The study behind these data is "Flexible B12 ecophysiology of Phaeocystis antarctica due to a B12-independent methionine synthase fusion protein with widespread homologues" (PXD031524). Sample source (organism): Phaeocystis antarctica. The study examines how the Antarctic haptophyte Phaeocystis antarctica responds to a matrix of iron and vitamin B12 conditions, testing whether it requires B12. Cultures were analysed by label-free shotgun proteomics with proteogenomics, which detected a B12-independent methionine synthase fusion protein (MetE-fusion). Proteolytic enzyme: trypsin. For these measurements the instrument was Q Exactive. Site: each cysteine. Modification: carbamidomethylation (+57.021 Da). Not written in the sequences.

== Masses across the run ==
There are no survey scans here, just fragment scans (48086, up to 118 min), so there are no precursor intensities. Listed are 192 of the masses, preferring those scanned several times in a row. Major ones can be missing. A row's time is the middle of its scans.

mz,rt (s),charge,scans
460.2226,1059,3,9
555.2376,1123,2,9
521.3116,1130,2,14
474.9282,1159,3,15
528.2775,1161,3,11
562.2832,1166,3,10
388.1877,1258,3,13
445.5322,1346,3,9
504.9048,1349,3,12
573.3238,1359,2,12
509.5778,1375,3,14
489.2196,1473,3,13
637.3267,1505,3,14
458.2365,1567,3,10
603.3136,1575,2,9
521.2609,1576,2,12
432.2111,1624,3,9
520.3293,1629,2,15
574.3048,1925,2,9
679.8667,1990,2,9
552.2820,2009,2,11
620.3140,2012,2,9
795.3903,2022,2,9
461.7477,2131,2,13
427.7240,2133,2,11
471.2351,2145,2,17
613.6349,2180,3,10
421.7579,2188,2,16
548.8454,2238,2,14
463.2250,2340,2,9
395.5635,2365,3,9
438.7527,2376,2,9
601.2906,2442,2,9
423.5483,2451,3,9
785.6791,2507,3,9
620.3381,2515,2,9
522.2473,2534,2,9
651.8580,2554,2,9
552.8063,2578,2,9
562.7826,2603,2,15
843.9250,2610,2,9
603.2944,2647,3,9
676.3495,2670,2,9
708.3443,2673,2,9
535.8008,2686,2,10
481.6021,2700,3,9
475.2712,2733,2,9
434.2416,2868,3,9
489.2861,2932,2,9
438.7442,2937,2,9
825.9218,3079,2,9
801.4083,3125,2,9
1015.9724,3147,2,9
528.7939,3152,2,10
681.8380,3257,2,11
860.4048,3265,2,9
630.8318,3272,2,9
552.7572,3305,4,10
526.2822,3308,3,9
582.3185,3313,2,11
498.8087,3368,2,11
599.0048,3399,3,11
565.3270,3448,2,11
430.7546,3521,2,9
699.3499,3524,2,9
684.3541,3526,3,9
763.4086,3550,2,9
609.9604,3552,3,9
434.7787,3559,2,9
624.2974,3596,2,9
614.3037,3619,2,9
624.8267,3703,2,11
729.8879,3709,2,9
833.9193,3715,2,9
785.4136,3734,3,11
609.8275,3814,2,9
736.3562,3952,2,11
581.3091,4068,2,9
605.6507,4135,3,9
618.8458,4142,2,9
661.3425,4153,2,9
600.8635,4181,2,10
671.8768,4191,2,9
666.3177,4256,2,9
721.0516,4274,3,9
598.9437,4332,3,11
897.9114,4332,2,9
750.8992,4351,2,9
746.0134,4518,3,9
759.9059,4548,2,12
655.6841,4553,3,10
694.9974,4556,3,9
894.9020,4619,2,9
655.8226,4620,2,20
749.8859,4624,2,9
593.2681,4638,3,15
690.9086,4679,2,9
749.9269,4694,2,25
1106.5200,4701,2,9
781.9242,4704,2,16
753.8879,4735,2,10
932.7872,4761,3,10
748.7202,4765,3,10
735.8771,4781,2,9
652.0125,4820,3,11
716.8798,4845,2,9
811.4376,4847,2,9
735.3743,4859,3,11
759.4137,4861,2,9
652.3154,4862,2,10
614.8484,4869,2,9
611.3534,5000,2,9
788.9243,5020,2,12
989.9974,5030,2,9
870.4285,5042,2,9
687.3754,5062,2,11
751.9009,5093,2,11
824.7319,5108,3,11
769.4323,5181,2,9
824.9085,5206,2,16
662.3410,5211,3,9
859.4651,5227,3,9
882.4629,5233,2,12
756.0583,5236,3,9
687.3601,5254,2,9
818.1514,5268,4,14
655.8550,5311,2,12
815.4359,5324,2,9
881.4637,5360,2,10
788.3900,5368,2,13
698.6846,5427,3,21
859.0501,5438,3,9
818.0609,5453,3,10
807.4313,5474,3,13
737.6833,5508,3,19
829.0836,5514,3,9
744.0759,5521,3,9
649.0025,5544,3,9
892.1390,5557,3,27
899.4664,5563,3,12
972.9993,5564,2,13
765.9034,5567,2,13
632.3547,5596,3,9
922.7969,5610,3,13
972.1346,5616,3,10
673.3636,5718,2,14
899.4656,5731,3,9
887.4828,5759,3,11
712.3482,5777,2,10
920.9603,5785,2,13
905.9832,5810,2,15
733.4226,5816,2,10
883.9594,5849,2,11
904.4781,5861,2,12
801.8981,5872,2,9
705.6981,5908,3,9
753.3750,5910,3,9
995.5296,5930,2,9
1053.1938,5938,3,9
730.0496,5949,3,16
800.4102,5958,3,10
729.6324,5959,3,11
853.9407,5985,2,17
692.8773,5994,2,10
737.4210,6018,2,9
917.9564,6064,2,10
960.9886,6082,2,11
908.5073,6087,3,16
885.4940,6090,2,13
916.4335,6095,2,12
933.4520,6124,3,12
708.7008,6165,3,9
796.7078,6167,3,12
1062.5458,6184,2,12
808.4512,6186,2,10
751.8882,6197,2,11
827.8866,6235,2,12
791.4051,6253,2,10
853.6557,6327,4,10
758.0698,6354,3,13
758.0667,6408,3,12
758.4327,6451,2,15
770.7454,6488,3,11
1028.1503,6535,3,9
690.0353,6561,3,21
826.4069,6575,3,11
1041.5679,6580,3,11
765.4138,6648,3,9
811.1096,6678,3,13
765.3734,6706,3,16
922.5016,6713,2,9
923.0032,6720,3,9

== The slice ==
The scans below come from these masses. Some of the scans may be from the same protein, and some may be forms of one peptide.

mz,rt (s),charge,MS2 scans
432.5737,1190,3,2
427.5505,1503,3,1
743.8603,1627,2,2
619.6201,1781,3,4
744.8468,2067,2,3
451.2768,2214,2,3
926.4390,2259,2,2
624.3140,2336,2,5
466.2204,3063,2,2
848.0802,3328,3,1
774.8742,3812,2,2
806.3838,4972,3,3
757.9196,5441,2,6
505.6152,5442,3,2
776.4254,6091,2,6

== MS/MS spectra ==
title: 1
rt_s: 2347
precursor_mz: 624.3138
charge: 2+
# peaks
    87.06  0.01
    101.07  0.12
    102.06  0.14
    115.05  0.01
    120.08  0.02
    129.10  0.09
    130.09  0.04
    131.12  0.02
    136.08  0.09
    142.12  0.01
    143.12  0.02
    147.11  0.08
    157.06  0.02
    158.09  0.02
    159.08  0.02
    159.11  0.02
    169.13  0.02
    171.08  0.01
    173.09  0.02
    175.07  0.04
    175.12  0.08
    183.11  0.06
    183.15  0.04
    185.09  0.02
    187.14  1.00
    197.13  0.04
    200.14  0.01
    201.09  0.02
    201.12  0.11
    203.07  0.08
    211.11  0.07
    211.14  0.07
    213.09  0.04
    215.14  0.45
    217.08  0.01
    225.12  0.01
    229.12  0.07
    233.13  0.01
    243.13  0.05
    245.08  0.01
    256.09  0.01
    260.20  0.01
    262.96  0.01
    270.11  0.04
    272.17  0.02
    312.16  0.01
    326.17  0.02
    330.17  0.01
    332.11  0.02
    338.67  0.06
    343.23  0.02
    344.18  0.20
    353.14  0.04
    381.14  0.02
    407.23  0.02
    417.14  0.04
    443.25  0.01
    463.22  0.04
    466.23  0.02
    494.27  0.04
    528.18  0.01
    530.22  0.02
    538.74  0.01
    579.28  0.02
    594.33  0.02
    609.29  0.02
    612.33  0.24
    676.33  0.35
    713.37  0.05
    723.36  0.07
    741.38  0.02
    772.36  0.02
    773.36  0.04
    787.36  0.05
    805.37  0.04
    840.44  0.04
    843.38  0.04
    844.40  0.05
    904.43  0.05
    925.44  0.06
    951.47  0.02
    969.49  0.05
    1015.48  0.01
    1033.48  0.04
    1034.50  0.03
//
Peptide candidates: no confident match

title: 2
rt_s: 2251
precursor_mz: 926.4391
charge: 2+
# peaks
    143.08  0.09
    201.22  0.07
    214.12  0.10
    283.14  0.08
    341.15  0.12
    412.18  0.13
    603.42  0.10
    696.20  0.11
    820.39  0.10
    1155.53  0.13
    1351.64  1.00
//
Peptide candidates:
1) AAAASEPVYTASSAEEAAR [very likely]
Assignments: y(11)+ = 1155.53, y(13)+ = 1351.64, b(2)+ = 143.08, b(3)+ = 214.12

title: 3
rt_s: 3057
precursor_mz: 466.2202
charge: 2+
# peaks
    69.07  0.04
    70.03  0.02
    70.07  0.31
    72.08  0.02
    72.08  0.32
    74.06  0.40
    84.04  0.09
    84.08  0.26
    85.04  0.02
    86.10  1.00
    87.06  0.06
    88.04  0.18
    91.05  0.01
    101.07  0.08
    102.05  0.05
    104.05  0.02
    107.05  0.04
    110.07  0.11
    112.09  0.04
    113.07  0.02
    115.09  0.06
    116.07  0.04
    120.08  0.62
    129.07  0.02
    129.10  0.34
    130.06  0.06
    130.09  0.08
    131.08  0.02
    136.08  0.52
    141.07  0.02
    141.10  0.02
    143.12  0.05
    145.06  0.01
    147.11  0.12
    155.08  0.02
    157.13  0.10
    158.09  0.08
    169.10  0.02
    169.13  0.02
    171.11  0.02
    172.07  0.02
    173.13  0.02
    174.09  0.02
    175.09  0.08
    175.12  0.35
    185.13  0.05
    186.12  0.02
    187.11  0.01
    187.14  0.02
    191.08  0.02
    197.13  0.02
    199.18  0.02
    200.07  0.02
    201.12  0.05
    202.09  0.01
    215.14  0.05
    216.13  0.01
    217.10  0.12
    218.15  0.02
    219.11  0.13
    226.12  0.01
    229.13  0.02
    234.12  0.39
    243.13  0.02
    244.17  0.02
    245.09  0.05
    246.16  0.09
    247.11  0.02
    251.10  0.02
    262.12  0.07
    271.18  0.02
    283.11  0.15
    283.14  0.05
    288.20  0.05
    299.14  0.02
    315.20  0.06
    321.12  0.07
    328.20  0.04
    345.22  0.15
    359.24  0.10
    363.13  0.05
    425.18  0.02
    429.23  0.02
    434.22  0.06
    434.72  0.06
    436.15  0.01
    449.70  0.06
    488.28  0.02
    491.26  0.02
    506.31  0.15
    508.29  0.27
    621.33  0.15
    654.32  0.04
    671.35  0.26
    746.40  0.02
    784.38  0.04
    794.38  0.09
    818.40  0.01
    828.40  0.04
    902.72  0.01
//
Peptide candidates:
1) M[Oxidation]YDFLAR [near certain]
Assignments: y(1)+ = 175.12, y(2)+ = 246.16, y(3)+ = 359.24, y(4)+ = 506.31, y(5)+ = 621.33, y(1)-NH3+ = 158.09, y(2)-NH3+ = 229.13, b(2)-CH4SO+ = 247.11, a(2)+ = 283.11, precursor-CH4SO++ = 434.22, immonium L/I = 86.10, immonium D = 88.04, immonium M = 104.05, immonium R-NH3 = 112.09, immonium F = 120.08, immonium Y = 136.08, precursor-CH4SO++ 13C = 434.72

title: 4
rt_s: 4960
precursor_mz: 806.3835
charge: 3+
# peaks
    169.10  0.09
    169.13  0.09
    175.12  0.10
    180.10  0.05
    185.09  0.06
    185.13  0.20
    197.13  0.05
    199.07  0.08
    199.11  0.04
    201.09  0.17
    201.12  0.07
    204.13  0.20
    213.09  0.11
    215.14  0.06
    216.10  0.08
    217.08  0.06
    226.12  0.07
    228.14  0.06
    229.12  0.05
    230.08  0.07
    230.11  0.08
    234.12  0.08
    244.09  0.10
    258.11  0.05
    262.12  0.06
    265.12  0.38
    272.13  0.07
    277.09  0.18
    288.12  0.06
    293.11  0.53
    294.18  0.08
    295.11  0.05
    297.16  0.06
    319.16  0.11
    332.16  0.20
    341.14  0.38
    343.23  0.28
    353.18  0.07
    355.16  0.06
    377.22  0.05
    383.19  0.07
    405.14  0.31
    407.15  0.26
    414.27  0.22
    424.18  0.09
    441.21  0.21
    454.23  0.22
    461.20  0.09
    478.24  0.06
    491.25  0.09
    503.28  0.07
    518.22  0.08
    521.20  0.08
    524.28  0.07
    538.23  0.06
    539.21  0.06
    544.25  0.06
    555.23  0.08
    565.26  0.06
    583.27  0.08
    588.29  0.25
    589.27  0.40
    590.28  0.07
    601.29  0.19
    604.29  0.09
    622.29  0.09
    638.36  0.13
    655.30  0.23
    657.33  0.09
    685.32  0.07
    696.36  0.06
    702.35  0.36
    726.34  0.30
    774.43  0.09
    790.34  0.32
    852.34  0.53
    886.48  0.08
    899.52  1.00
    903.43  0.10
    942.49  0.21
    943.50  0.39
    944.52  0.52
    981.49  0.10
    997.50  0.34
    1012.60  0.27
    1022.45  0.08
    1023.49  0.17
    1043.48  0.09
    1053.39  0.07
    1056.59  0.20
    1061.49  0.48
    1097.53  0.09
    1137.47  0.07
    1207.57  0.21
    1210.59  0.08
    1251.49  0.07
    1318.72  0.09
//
Peptide candidates:
1) ALM[Oxidation]EQIPDQTNVGTISDFM[Oxidation]FK [near certain]
Assignments: y(2)+ = 294.18, y(3)+ = 441.21, y(4)+ = 588.29, y(6)+ = 790.34, y(7)+ = 903.43, y(9)+ = 1061.49, y(18)++ = 1043.48, b(2)+ = 185.13, b(3)+ = 332.16, b(4)+ = 461.20, b(5)+ = 589.27, b(6)+ = 702.35, y(3)-CH4SO+ = 377.22, y(4)-CH4SO+ = 524.28, y(6)-CH4SO+ = 726.34, b(6)-NH3+ = 685.32
Likely also present: YENFIGGEWVAPVK (2+), giving b(2)+ = 293.11, y(3)+ = 343.23, b(3)+ = 407.15, y(4)+ = 414.27, y(9)+ = 942.49

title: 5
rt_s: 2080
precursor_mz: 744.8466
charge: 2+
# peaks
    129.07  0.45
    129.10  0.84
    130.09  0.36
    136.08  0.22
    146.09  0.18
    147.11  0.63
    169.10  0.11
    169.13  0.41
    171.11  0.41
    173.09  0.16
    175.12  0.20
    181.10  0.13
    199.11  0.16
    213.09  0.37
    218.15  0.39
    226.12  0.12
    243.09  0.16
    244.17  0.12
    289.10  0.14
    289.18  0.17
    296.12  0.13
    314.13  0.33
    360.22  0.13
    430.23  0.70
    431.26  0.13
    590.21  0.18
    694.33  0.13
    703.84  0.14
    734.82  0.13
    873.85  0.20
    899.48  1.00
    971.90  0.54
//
Peptide candidates:
1) TPDEM[Oxidation]PELEAAAAK [near certain]
Assignments: y(1)+ = 147.11, y(2)+ = 218.15, y(3)+ = 289.18, y(4)+ = 360.22, y(5)+ = 431.26, y(9)+ = 899.48, y(13)++ = 694.33, b(2)+ = 199.11, b(3)+ = 314.13, b(5)+ = 590.21, y(1)-H2O+ = 129.10, y(1)-NH3+ = 130.09, b(2)-H2O+ = 181.10, b(3)-H2O+ = 296.12, a(2)+ = 171.11, internal-PD = 213.09

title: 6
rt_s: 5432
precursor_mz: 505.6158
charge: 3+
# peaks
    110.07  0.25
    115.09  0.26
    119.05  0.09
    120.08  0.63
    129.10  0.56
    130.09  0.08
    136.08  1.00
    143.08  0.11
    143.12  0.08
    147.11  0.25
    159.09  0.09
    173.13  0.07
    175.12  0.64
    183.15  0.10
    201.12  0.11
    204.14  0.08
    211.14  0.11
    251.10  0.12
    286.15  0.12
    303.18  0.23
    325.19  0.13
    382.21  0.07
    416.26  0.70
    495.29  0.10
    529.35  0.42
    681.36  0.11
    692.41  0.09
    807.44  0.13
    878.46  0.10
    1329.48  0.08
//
Peptide candidates:
1) AAPLNGLADYIIQR [near certain]
Assignments: y(1)+ = 175.12, y(2)+ = 303.18, y(3)+ = 416.26, y(4)+ = 529.35, y(5)+ = 692.41, y(6)+ = 807.44, y(7)+ = 878.46, b(2)+ = 143.08, y(2)-NH3+ = 286.15, a(2)+ = 115.09, internal-PL-CO = 183.15, internal-PL = 211.14, internal-PLN = 325.19, internal-PLNG = 382.21, internal-PLNGL = 495.29, immonium Y = 136.08

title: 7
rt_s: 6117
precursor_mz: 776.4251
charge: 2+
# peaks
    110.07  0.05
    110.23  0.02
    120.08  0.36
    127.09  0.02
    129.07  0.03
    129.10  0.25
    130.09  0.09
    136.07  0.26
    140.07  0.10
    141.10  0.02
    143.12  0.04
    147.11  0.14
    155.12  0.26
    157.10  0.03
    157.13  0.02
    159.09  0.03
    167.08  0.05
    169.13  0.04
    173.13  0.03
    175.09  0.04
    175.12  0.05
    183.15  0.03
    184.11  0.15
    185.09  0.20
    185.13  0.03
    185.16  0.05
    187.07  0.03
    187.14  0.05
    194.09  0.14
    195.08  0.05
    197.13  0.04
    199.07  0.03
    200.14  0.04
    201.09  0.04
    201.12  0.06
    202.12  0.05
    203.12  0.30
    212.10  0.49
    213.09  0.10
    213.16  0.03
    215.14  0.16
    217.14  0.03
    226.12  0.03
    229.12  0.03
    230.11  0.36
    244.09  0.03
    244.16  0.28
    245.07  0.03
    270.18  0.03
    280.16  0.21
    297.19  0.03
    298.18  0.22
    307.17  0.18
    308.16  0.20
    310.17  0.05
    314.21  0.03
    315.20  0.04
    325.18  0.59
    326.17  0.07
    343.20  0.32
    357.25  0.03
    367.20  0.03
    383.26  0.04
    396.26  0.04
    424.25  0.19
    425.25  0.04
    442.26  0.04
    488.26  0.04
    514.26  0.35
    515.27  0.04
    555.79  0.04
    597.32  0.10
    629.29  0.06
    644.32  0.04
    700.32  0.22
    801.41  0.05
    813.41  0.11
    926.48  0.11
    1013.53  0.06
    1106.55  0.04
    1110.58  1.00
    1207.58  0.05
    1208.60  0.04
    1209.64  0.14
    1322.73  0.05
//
Peptide candidates:
1) QTIVPSLIADFGYK [near certain]
Assignments: y(1)+ = 147.11, y(2)+ = 310.17, y(3)+ = 367.20, y(4)+ = 514.26, y(5)+ = 629.29, y(6)+ = 700.32, y(7)+ = 813.41, y(8)+ = 926.48, y(9)+ = 1013.53, y(10)+ = 1110.58, y(10)++ = 555.79, y(11)+ = 1209.64, y(12)+ = 1322.73, b(2)+ = 230.11, b(3)+ = 343.20, b(4)+ = 442.26, y(1)-H2O+ = 129.10, y(1)-NH3+ = 130.09, b(2)-H2O+ = 212.10, b(2)-NH3+ = 213.09, b(3)-H2O+ = 325.18, b(3)-NH3+ = 326.17, b(4)-H2O+ = 424.25, a(2)+ = 202.12, a(3)+ = 315.20, internal-PS-CO = 157.10, internal-IA-CO = 157.13, internal-PS-H2O = 167.08, internal-VP-CO = 169.13, internal-SL-CO = 173.13, internal-PS = 185.09, internal-IA = 185.13, internal-IV-CO = 185.16, internal-AD = 187.07, internal-TI-CO = 187.14, internal-VP = 197.13, internal-SL = 201.12, internal-IV = 213.16, internal-TI = 215.14, internal-PSL-H2O = 280.16, internal-PSL = 298.18, internal-TIV = 314.21, internal-PSLIAD = 597.32, immonium F = 120.08, immonium Y = 136.07

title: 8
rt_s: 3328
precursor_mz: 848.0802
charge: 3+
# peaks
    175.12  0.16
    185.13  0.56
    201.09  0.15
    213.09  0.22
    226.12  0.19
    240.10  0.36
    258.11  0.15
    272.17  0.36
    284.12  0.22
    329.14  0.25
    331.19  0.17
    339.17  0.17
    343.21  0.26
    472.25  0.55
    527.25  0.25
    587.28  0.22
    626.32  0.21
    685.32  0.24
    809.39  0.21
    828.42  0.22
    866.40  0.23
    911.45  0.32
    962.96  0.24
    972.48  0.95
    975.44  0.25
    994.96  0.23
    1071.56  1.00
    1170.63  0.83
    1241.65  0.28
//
Peptide candidates:
1) LAEQLNAANDADNKVM[Oxidation]QLDEAPR [very likely]
Assignments: y(1)+ = 175.12, y(2)+ = 272.17, y(3)+ = 343.21, y(4)+ = 472.25, y(5)+ = 587.28, y(7)+ = 828.42, y(8)+ = 975.44, y(14)++ = 809.39, y(15)++ = 866.40, b(2)+ = 185.13, y(8)-CH4SO+ = 911.45, internal-AEQ = 329.14

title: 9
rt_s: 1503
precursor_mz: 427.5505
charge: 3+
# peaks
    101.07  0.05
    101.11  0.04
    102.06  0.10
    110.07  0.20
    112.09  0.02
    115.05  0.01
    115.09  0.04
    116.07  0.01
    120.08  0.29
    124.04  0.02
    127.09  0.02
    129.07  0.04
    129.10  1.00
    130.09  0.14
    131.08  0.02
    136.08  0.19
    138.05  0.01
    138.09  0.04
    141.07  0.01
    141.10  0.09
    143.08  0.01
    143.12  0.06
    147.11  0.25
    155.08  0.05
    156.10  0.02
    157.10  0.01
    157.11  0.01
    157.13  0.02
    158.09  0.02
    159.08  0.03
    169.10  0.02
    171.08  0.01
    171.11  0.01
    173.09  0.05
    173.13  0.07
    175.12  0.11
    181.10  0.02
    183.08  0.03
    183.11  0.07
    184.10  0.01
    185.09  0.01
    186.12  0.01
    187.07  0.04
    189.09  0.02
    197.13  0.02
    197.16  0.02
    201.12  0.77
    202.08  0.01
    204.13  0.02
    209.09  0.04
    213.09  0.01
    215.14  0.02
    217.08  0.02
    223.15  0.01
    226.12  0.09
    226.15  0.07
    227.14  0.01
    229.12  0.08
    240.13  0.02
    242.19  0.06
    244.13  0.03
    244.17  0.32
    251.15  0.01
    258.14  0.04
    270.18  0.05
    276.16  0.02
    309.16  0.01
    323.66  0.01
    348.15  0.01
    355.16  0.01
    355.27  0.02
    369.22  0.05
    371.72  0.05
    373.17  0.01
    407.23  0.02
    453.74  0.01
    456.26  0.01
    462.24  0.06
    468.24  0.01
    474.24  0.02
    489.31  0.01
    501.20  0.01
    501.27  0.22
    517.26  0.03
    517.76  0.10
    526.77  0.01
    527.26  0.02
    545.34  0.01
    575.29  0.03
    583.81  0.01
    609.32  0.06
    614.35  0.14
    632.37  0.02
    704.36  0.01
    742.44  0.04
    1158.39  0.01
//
Peptide candidates:
1) DLEADKTTYPK [near certain]
Assignments: y(1)+ = 147.11, y(2)+ = 244.17, y(3)+ = 407.23, y(5)+ = 609.32, y(6)++ = 369.22, y(8)++ = 462.24, y(9)++ = 526.77, b(2)+ = 229.12, y(1)-H2O+ = 129.10, y(1)-NH3+ = 130.09, y(2)-H2O+ = 226.15, y(2)-NH3+ = 227.14, y(9)-H2O++ = 517.76, a(2)+ = 201.12, immonium K = 101.11, immonium E = 102.06, immonium Y = 136.08

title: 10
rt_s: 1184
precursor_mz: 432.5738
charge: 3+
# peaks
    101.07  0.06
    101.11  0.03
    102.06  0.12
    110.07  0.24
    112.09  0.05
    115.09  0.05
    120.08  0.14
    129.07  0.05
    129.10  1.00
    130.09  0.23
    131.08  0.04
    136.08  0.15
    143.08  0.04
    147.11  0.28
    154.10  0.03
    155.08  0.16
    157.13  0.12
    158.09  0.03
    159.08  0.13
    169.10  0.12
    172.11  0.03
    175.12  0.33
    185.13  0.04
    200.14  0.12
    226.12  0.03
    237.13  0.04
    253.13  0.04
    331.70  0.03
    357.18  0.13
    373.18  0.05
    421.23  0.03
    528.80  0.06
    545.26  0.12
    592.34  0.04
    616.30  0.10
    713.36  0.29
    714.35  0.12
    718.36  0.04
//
Peptide candidates:
1) QAALAKPAGPTDR [very likely]
Assignments: y(1)+ = 175.12, y(5)+ = 545.26, y(6)+ = 616.30, y(7)+ = 713.36, y(7)++ = 357.18, y(8)++ = 421.23, y(1)-NH3+ = 158.09, y(3)-H2O+ = 373.18, b(3)-H2O+ = 253.13, b(7)-H2O++ = 331.70, a(1)+ = 101.07, a(2)+ = 172.11, internal-PAG = 226.12, immonium K = 101.11, immonium R-NH3 = 112.09

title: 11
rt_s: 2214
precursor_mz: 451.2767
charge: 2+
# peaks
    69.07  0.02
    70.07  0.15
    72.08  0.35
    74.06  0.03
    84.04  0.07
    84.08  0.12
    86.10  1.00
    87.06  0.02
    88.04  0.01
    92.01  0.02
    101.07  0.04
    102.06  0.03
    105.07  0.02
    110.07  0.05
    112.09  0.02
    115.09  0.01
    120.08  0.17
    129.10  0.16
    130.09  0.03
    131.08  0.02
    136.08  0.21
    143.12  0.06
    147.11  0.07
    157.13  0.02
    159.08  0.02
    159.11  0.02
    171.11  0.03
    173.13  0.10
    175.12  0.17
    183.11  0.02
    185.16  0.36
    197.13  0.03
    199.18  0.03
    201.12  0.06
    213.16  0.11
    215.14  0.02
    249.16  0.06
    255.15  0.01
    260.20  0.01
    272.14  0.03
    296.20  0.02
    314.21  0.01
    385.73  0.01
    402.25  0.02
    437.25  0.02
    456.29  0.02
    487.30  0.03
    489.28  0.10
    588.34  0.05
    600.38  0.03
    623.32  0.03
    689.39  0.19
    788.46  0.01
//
Peptide candidates:
1) IVTVSINR [near certain]
Assignments: y(1)+ = 175.12, y(3)+ = 402.25, y(4)+ = 489.28, y(5)+ = 588.34, y(6)+ = 689.39, y(7)+ = 788.46, b(2)+ = 213.16, b(3)+ = 314.21, y(2)-NH3+ = 272.14, y(7)-H2O++ = 385.73, b(3)-H2O+ = 296.20, a(2)+ = 185.16, internal-VT-CO = 173.13, internal-VT-H2O = 183.11, internal-VT = 201.12, immonium V = 72.08, immonium T = 74.06, immonium L/I = 86.10, immonium N = 87.06, immonium R-NH3 = 112.09

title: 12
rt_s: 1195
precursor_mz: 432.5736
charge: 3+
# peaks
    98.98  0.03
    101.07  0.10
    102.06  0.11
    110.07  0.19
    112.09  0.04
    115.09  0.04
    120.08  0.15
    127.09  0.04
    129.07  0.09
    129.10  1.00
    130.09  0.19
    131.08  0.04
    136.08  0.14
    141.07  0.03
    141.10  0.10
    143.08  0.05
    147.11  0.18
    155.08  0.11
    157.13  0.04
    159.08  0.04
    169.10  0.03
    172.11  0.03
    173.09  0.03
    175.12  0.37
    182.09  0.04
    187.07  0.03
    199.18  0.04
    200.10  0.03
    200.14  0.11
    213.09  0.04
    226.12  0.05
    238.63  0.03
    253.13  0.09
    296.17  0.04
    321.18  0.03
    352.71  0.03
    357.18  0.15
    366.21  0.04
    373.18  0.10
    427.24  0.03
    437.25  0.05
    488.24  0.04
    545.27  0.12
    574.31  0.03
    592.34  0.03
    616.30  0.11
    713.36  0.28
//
The same precursor as scan 10 and at about the same time. Recurring here: scan 10's y(1)+, y(5)+, y(6)+, y(7)+ and y(7)++.
Peptide candidates:
1) QAALAKPAGPTDR [near certain]
Assignments: y(1)+ = 175.12, y(4)+ = 488.24, y(5)+ = 545.27, y(6)+ = 616.30, y(7)+ = 713.36, y(7)++ = 357.18, b(2)+ = 200.10, y(3)-H2O+ = 373.18, b(2)-H2O+ = 182.09, b(3)-H2O+ = 253.13, b(4)-H2O+ = 366.21, b(5)-H2O+ = 437.25, a(1)+ = 101.07, a(2)+ = 172.11, internal-PAG = 226.12, immonium R-NH3 = 112.09

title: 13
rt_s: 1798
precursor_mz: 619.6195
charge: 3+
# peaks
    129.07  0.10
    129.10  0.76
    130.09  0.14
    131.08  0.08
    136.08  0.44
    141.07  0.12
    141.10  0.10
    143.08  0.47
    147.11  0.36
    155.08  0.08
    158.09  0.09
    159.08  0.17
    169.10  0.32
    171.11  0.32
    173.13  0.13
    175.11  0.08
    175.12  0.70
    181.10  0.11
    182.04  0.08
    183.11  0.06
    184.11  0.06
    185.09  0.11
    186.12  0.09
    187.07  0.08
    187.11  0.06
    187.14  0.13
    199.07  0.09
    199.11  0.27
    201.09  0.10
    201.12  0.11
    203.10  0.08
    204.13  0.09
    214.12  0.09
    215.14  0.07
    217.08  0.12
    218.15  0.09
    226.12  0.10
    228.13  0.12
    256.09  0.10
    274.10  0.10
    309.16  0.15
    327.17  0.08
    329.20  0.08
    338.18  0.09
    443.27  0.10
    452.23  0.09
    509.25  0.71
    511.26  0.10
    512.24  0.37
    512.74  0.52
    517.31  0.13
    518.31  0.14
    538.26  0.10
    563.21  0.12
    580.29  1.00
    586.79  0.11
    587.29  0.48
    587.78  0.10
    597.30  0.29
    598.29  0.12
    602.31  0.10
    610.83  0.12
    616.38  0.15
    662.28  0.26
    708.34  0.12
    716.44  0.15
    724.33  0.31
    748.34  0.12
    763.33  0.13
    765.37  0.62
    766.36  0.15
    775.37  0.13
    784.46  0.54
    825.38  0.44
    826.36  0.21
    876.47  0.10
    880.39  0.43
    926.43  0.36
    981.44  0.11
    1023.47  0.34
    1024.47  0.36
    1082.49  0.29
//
Peptide candidates:
1) DM[Oxidation]KGDVITTDGQAGNYR [near certain]
Assignments: y(1)+ = 175.12, y(2)+ = 338.18, y(3)+ = 452.23, y(4)+ = 509.25, y(5)+ = 580.29, y(6)+ = 708.34, y(7)+ = 765.37, y(8)+ = 880.39, y(9)+ = 981.44, y(10)+ = 1082.49, y(11)++ = 598.29, b(5)+ = 563.21, b(6)+ = 662.28, b(7)+ = 775.37, y(1)-NH3+ = 158.09, y(7)-NH3+ = 748.34, b(2)-CH4SO+ = 199.07, b(3)-CH4SO+ = 327.17, internal-TDG-H2O = 256.09, internal-TDG = 274.10, immonium Y = 136.08

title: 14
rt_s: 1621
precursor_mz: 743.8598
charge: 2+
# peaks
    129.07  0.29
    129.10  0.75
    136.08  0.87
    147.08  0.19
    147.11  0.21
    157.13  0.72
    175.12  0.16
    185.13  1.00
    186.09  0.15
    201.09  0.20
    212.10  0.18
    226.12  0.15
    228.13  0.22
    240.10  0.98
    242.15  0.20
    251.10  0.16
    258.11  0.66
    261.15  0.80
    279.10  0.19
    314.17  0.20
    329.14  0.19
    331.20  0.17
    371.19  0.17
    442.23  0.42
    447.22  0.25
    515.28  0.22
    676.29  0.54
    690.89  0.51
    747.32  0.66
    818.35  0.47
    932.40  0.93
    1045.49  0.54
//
Peptide candidates:
1) LAEQLNAANDADNK [near certain]
Assignments: y(1)+ = 147.11, y(2)+ = 261.15, y(4)+ = 447.22, y(6)+ = 676.29, y(7)+ = 747.32, y(8)+ = 818.35, y(9)+ = 932.40, y(10)+ = 1045.49, b(2)+ = 185.13, b(3)+ = 314.17, b(4)+ = 442.23, y(1)-H2O+ = 129.10, a(2)+ = 157.13, internal-NA = 186.09, internal-AE = 201.09, internal-LN = 228.13, internal-EQ-H2O = 240.10, internal-QL = 242.15, internal-EQ = 258.11, internal-EQL = 371.19

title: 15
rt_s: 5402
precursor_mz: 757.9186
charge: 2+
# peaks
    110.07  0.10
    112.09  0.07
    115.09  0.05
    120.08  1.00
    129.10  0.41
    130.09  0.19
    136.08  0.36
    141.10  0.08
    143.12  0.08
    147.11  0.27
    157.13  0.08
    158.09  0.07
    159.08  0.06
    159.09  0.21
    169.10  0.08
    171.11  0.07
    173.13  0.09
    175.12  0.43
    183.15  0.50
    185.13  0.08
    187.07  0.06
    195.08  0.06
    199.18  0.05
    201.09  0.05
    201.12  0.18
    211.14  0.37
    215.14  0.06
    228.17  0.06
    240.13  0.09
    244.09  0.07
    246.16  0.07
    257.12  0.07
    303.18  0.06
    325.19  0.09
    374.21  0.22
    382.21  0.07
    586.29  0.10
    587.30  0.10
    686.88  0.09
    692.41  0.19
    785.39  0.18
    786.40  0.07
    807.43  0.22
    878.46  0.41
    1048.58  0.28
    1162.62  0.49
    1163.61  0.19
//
Same neutral mass as scan 6, in a different charge state. Recurring here: scan 6's y(1)+, y(2)+, y(5)+, y(6)+ and y(7)+.
Peptide candidates:
1) AAPLNGLADYIIQR [near certain]
Assignments: y(1)+ = 175.12, y(2)+ = 303.18, y(5)+ = 692.41, y(6)+ = 807.43, y(7)+ = 878.46, y(9)+ = 1048.58, y(10)+ = 1162.62, y(12)++ = 686.88, b(3)+ = 240.13, y(1)-NH3+ = 158.09, a(2)+ = 115.09, internal-PLN = 325.19, internal-PLNG = 382.21, immonium R-NH3 = 112.09, immonium Y = 136.08

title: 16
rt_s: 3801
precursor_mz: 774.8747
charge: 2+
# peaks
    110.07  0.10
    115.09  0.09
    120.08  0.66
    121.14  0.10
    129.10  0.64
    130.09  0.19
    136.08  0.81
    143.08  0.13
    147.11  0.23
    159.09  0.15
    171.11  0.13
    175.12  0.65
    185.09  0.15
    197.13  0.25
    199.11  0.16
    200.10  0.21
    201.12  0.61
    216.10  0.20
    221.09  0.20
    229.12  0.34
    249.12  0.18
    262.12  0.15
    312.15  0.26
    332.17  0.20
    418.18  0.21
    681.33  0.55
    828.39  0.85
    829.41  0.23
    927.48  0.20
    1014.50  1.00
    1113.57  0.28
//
Peptide candidates:
1) YGSQVSVFGSSFQR [near certain]
Assignments: y(1)+ = 175.12, y(6)+ = 681.33, y(7)+ = 828.39, y(9)+ = 1014.50, y(10)+ = 1113.57, b(2)+ = 221.09, b(4)-H2O+ = 418.18, internal-SQ = 216.10, immonium F = 120.08, immonium Y = 136.08

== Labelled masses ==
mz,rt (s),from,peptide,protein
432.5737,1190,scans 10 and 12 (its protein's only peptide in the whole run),QAALAKPAGPTDR,Nucleoplasmin-like domain-containing protein (A0A7S0HSF8) (rests on one peptide)
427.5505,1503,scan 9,DLEADKTTYPK,Geranylgeranyl diphosphate synthase (A0A7S0HFI3)
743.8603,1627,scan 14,LAEQLNAANDADNK,E1 ubiquitin-activating enzyme (A0A7S0I4P3)
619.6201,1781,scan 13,DM[Oxidation]KGDVITTDGQAGNYR,Vesicle-fusing ATPase (A0A7S0F3T3)
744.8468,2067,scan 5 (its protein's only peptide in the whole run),TPDEM[Oxidation]PELEAAAAK,WW domain-containing protein (A0A7S0HC53) (rests on one peptide)
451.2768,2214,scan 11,IVTVSINR,rpl5
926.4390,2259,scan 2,AAAASEPVYTASSAEEAAR,SHSP domain-containing protein (A0A7S0ES48)
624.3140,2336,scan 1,unknown,-
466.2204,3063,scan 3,M[Oxidation]YDFLAR,rpl5
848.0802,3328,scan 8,LAEQLNAANDADNKVM[Oxidation]QLDEAPR,E1 ubiquitin-activating enzyme (A0A7S0I4P3)
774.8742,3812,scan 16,YGSQVSVFGSSFQR,E1 ubiquitin-activating enzyme (A0A7S0I4P3)
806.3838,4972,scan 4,ALM[Oxidation]EQIPDQTNVGTISDFM[Oxidation]FK,Vesicle-fusing ATPase (A0A7S0F3T3)
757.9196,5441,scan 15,AAPLNGLADYIIQR,Geranylgeranyl diphosphate synthase (A0A7S0HFI3)
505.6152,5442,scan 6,AAPLNGLADYIIQR,Geranylgeranyl diphosphate synthase (A0A7S0HFI3)
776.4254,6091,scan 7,QTIVPSLIADFGYK,rpl5

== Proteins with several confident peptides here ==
- Scans 3, 7 and 11: 3 peptides of Ribosomal protein L5 (rpl5, G9FI73). These scans cover residues 11-24, 32-39 and 97-103 of its 181 residues.
- Scans 4 and 13: 2 peptides of Vesicle-fusing ATPase (PANT1444_LOCUS16954, A0A7S0F3T3). These scans cover residues 59-75 and 114-134 of its 209 residues.
- Scans 6, 9 and 15: 2 peptides of Geranylgeranyl diphosphate synthase (PANT1444_LOCUS5890, A0A7S0HFI3). These scans cover residues 299-309 and 338-351 of its 353 residues.
- Scans 8, 14 and 16: 3 peptides of E1 ubiquitin-activating enzyme (PANT1444_LOCUS20518, A0A7S0I4P3). These scans cover residues 361-383 and 457-470 of its 1115 residues.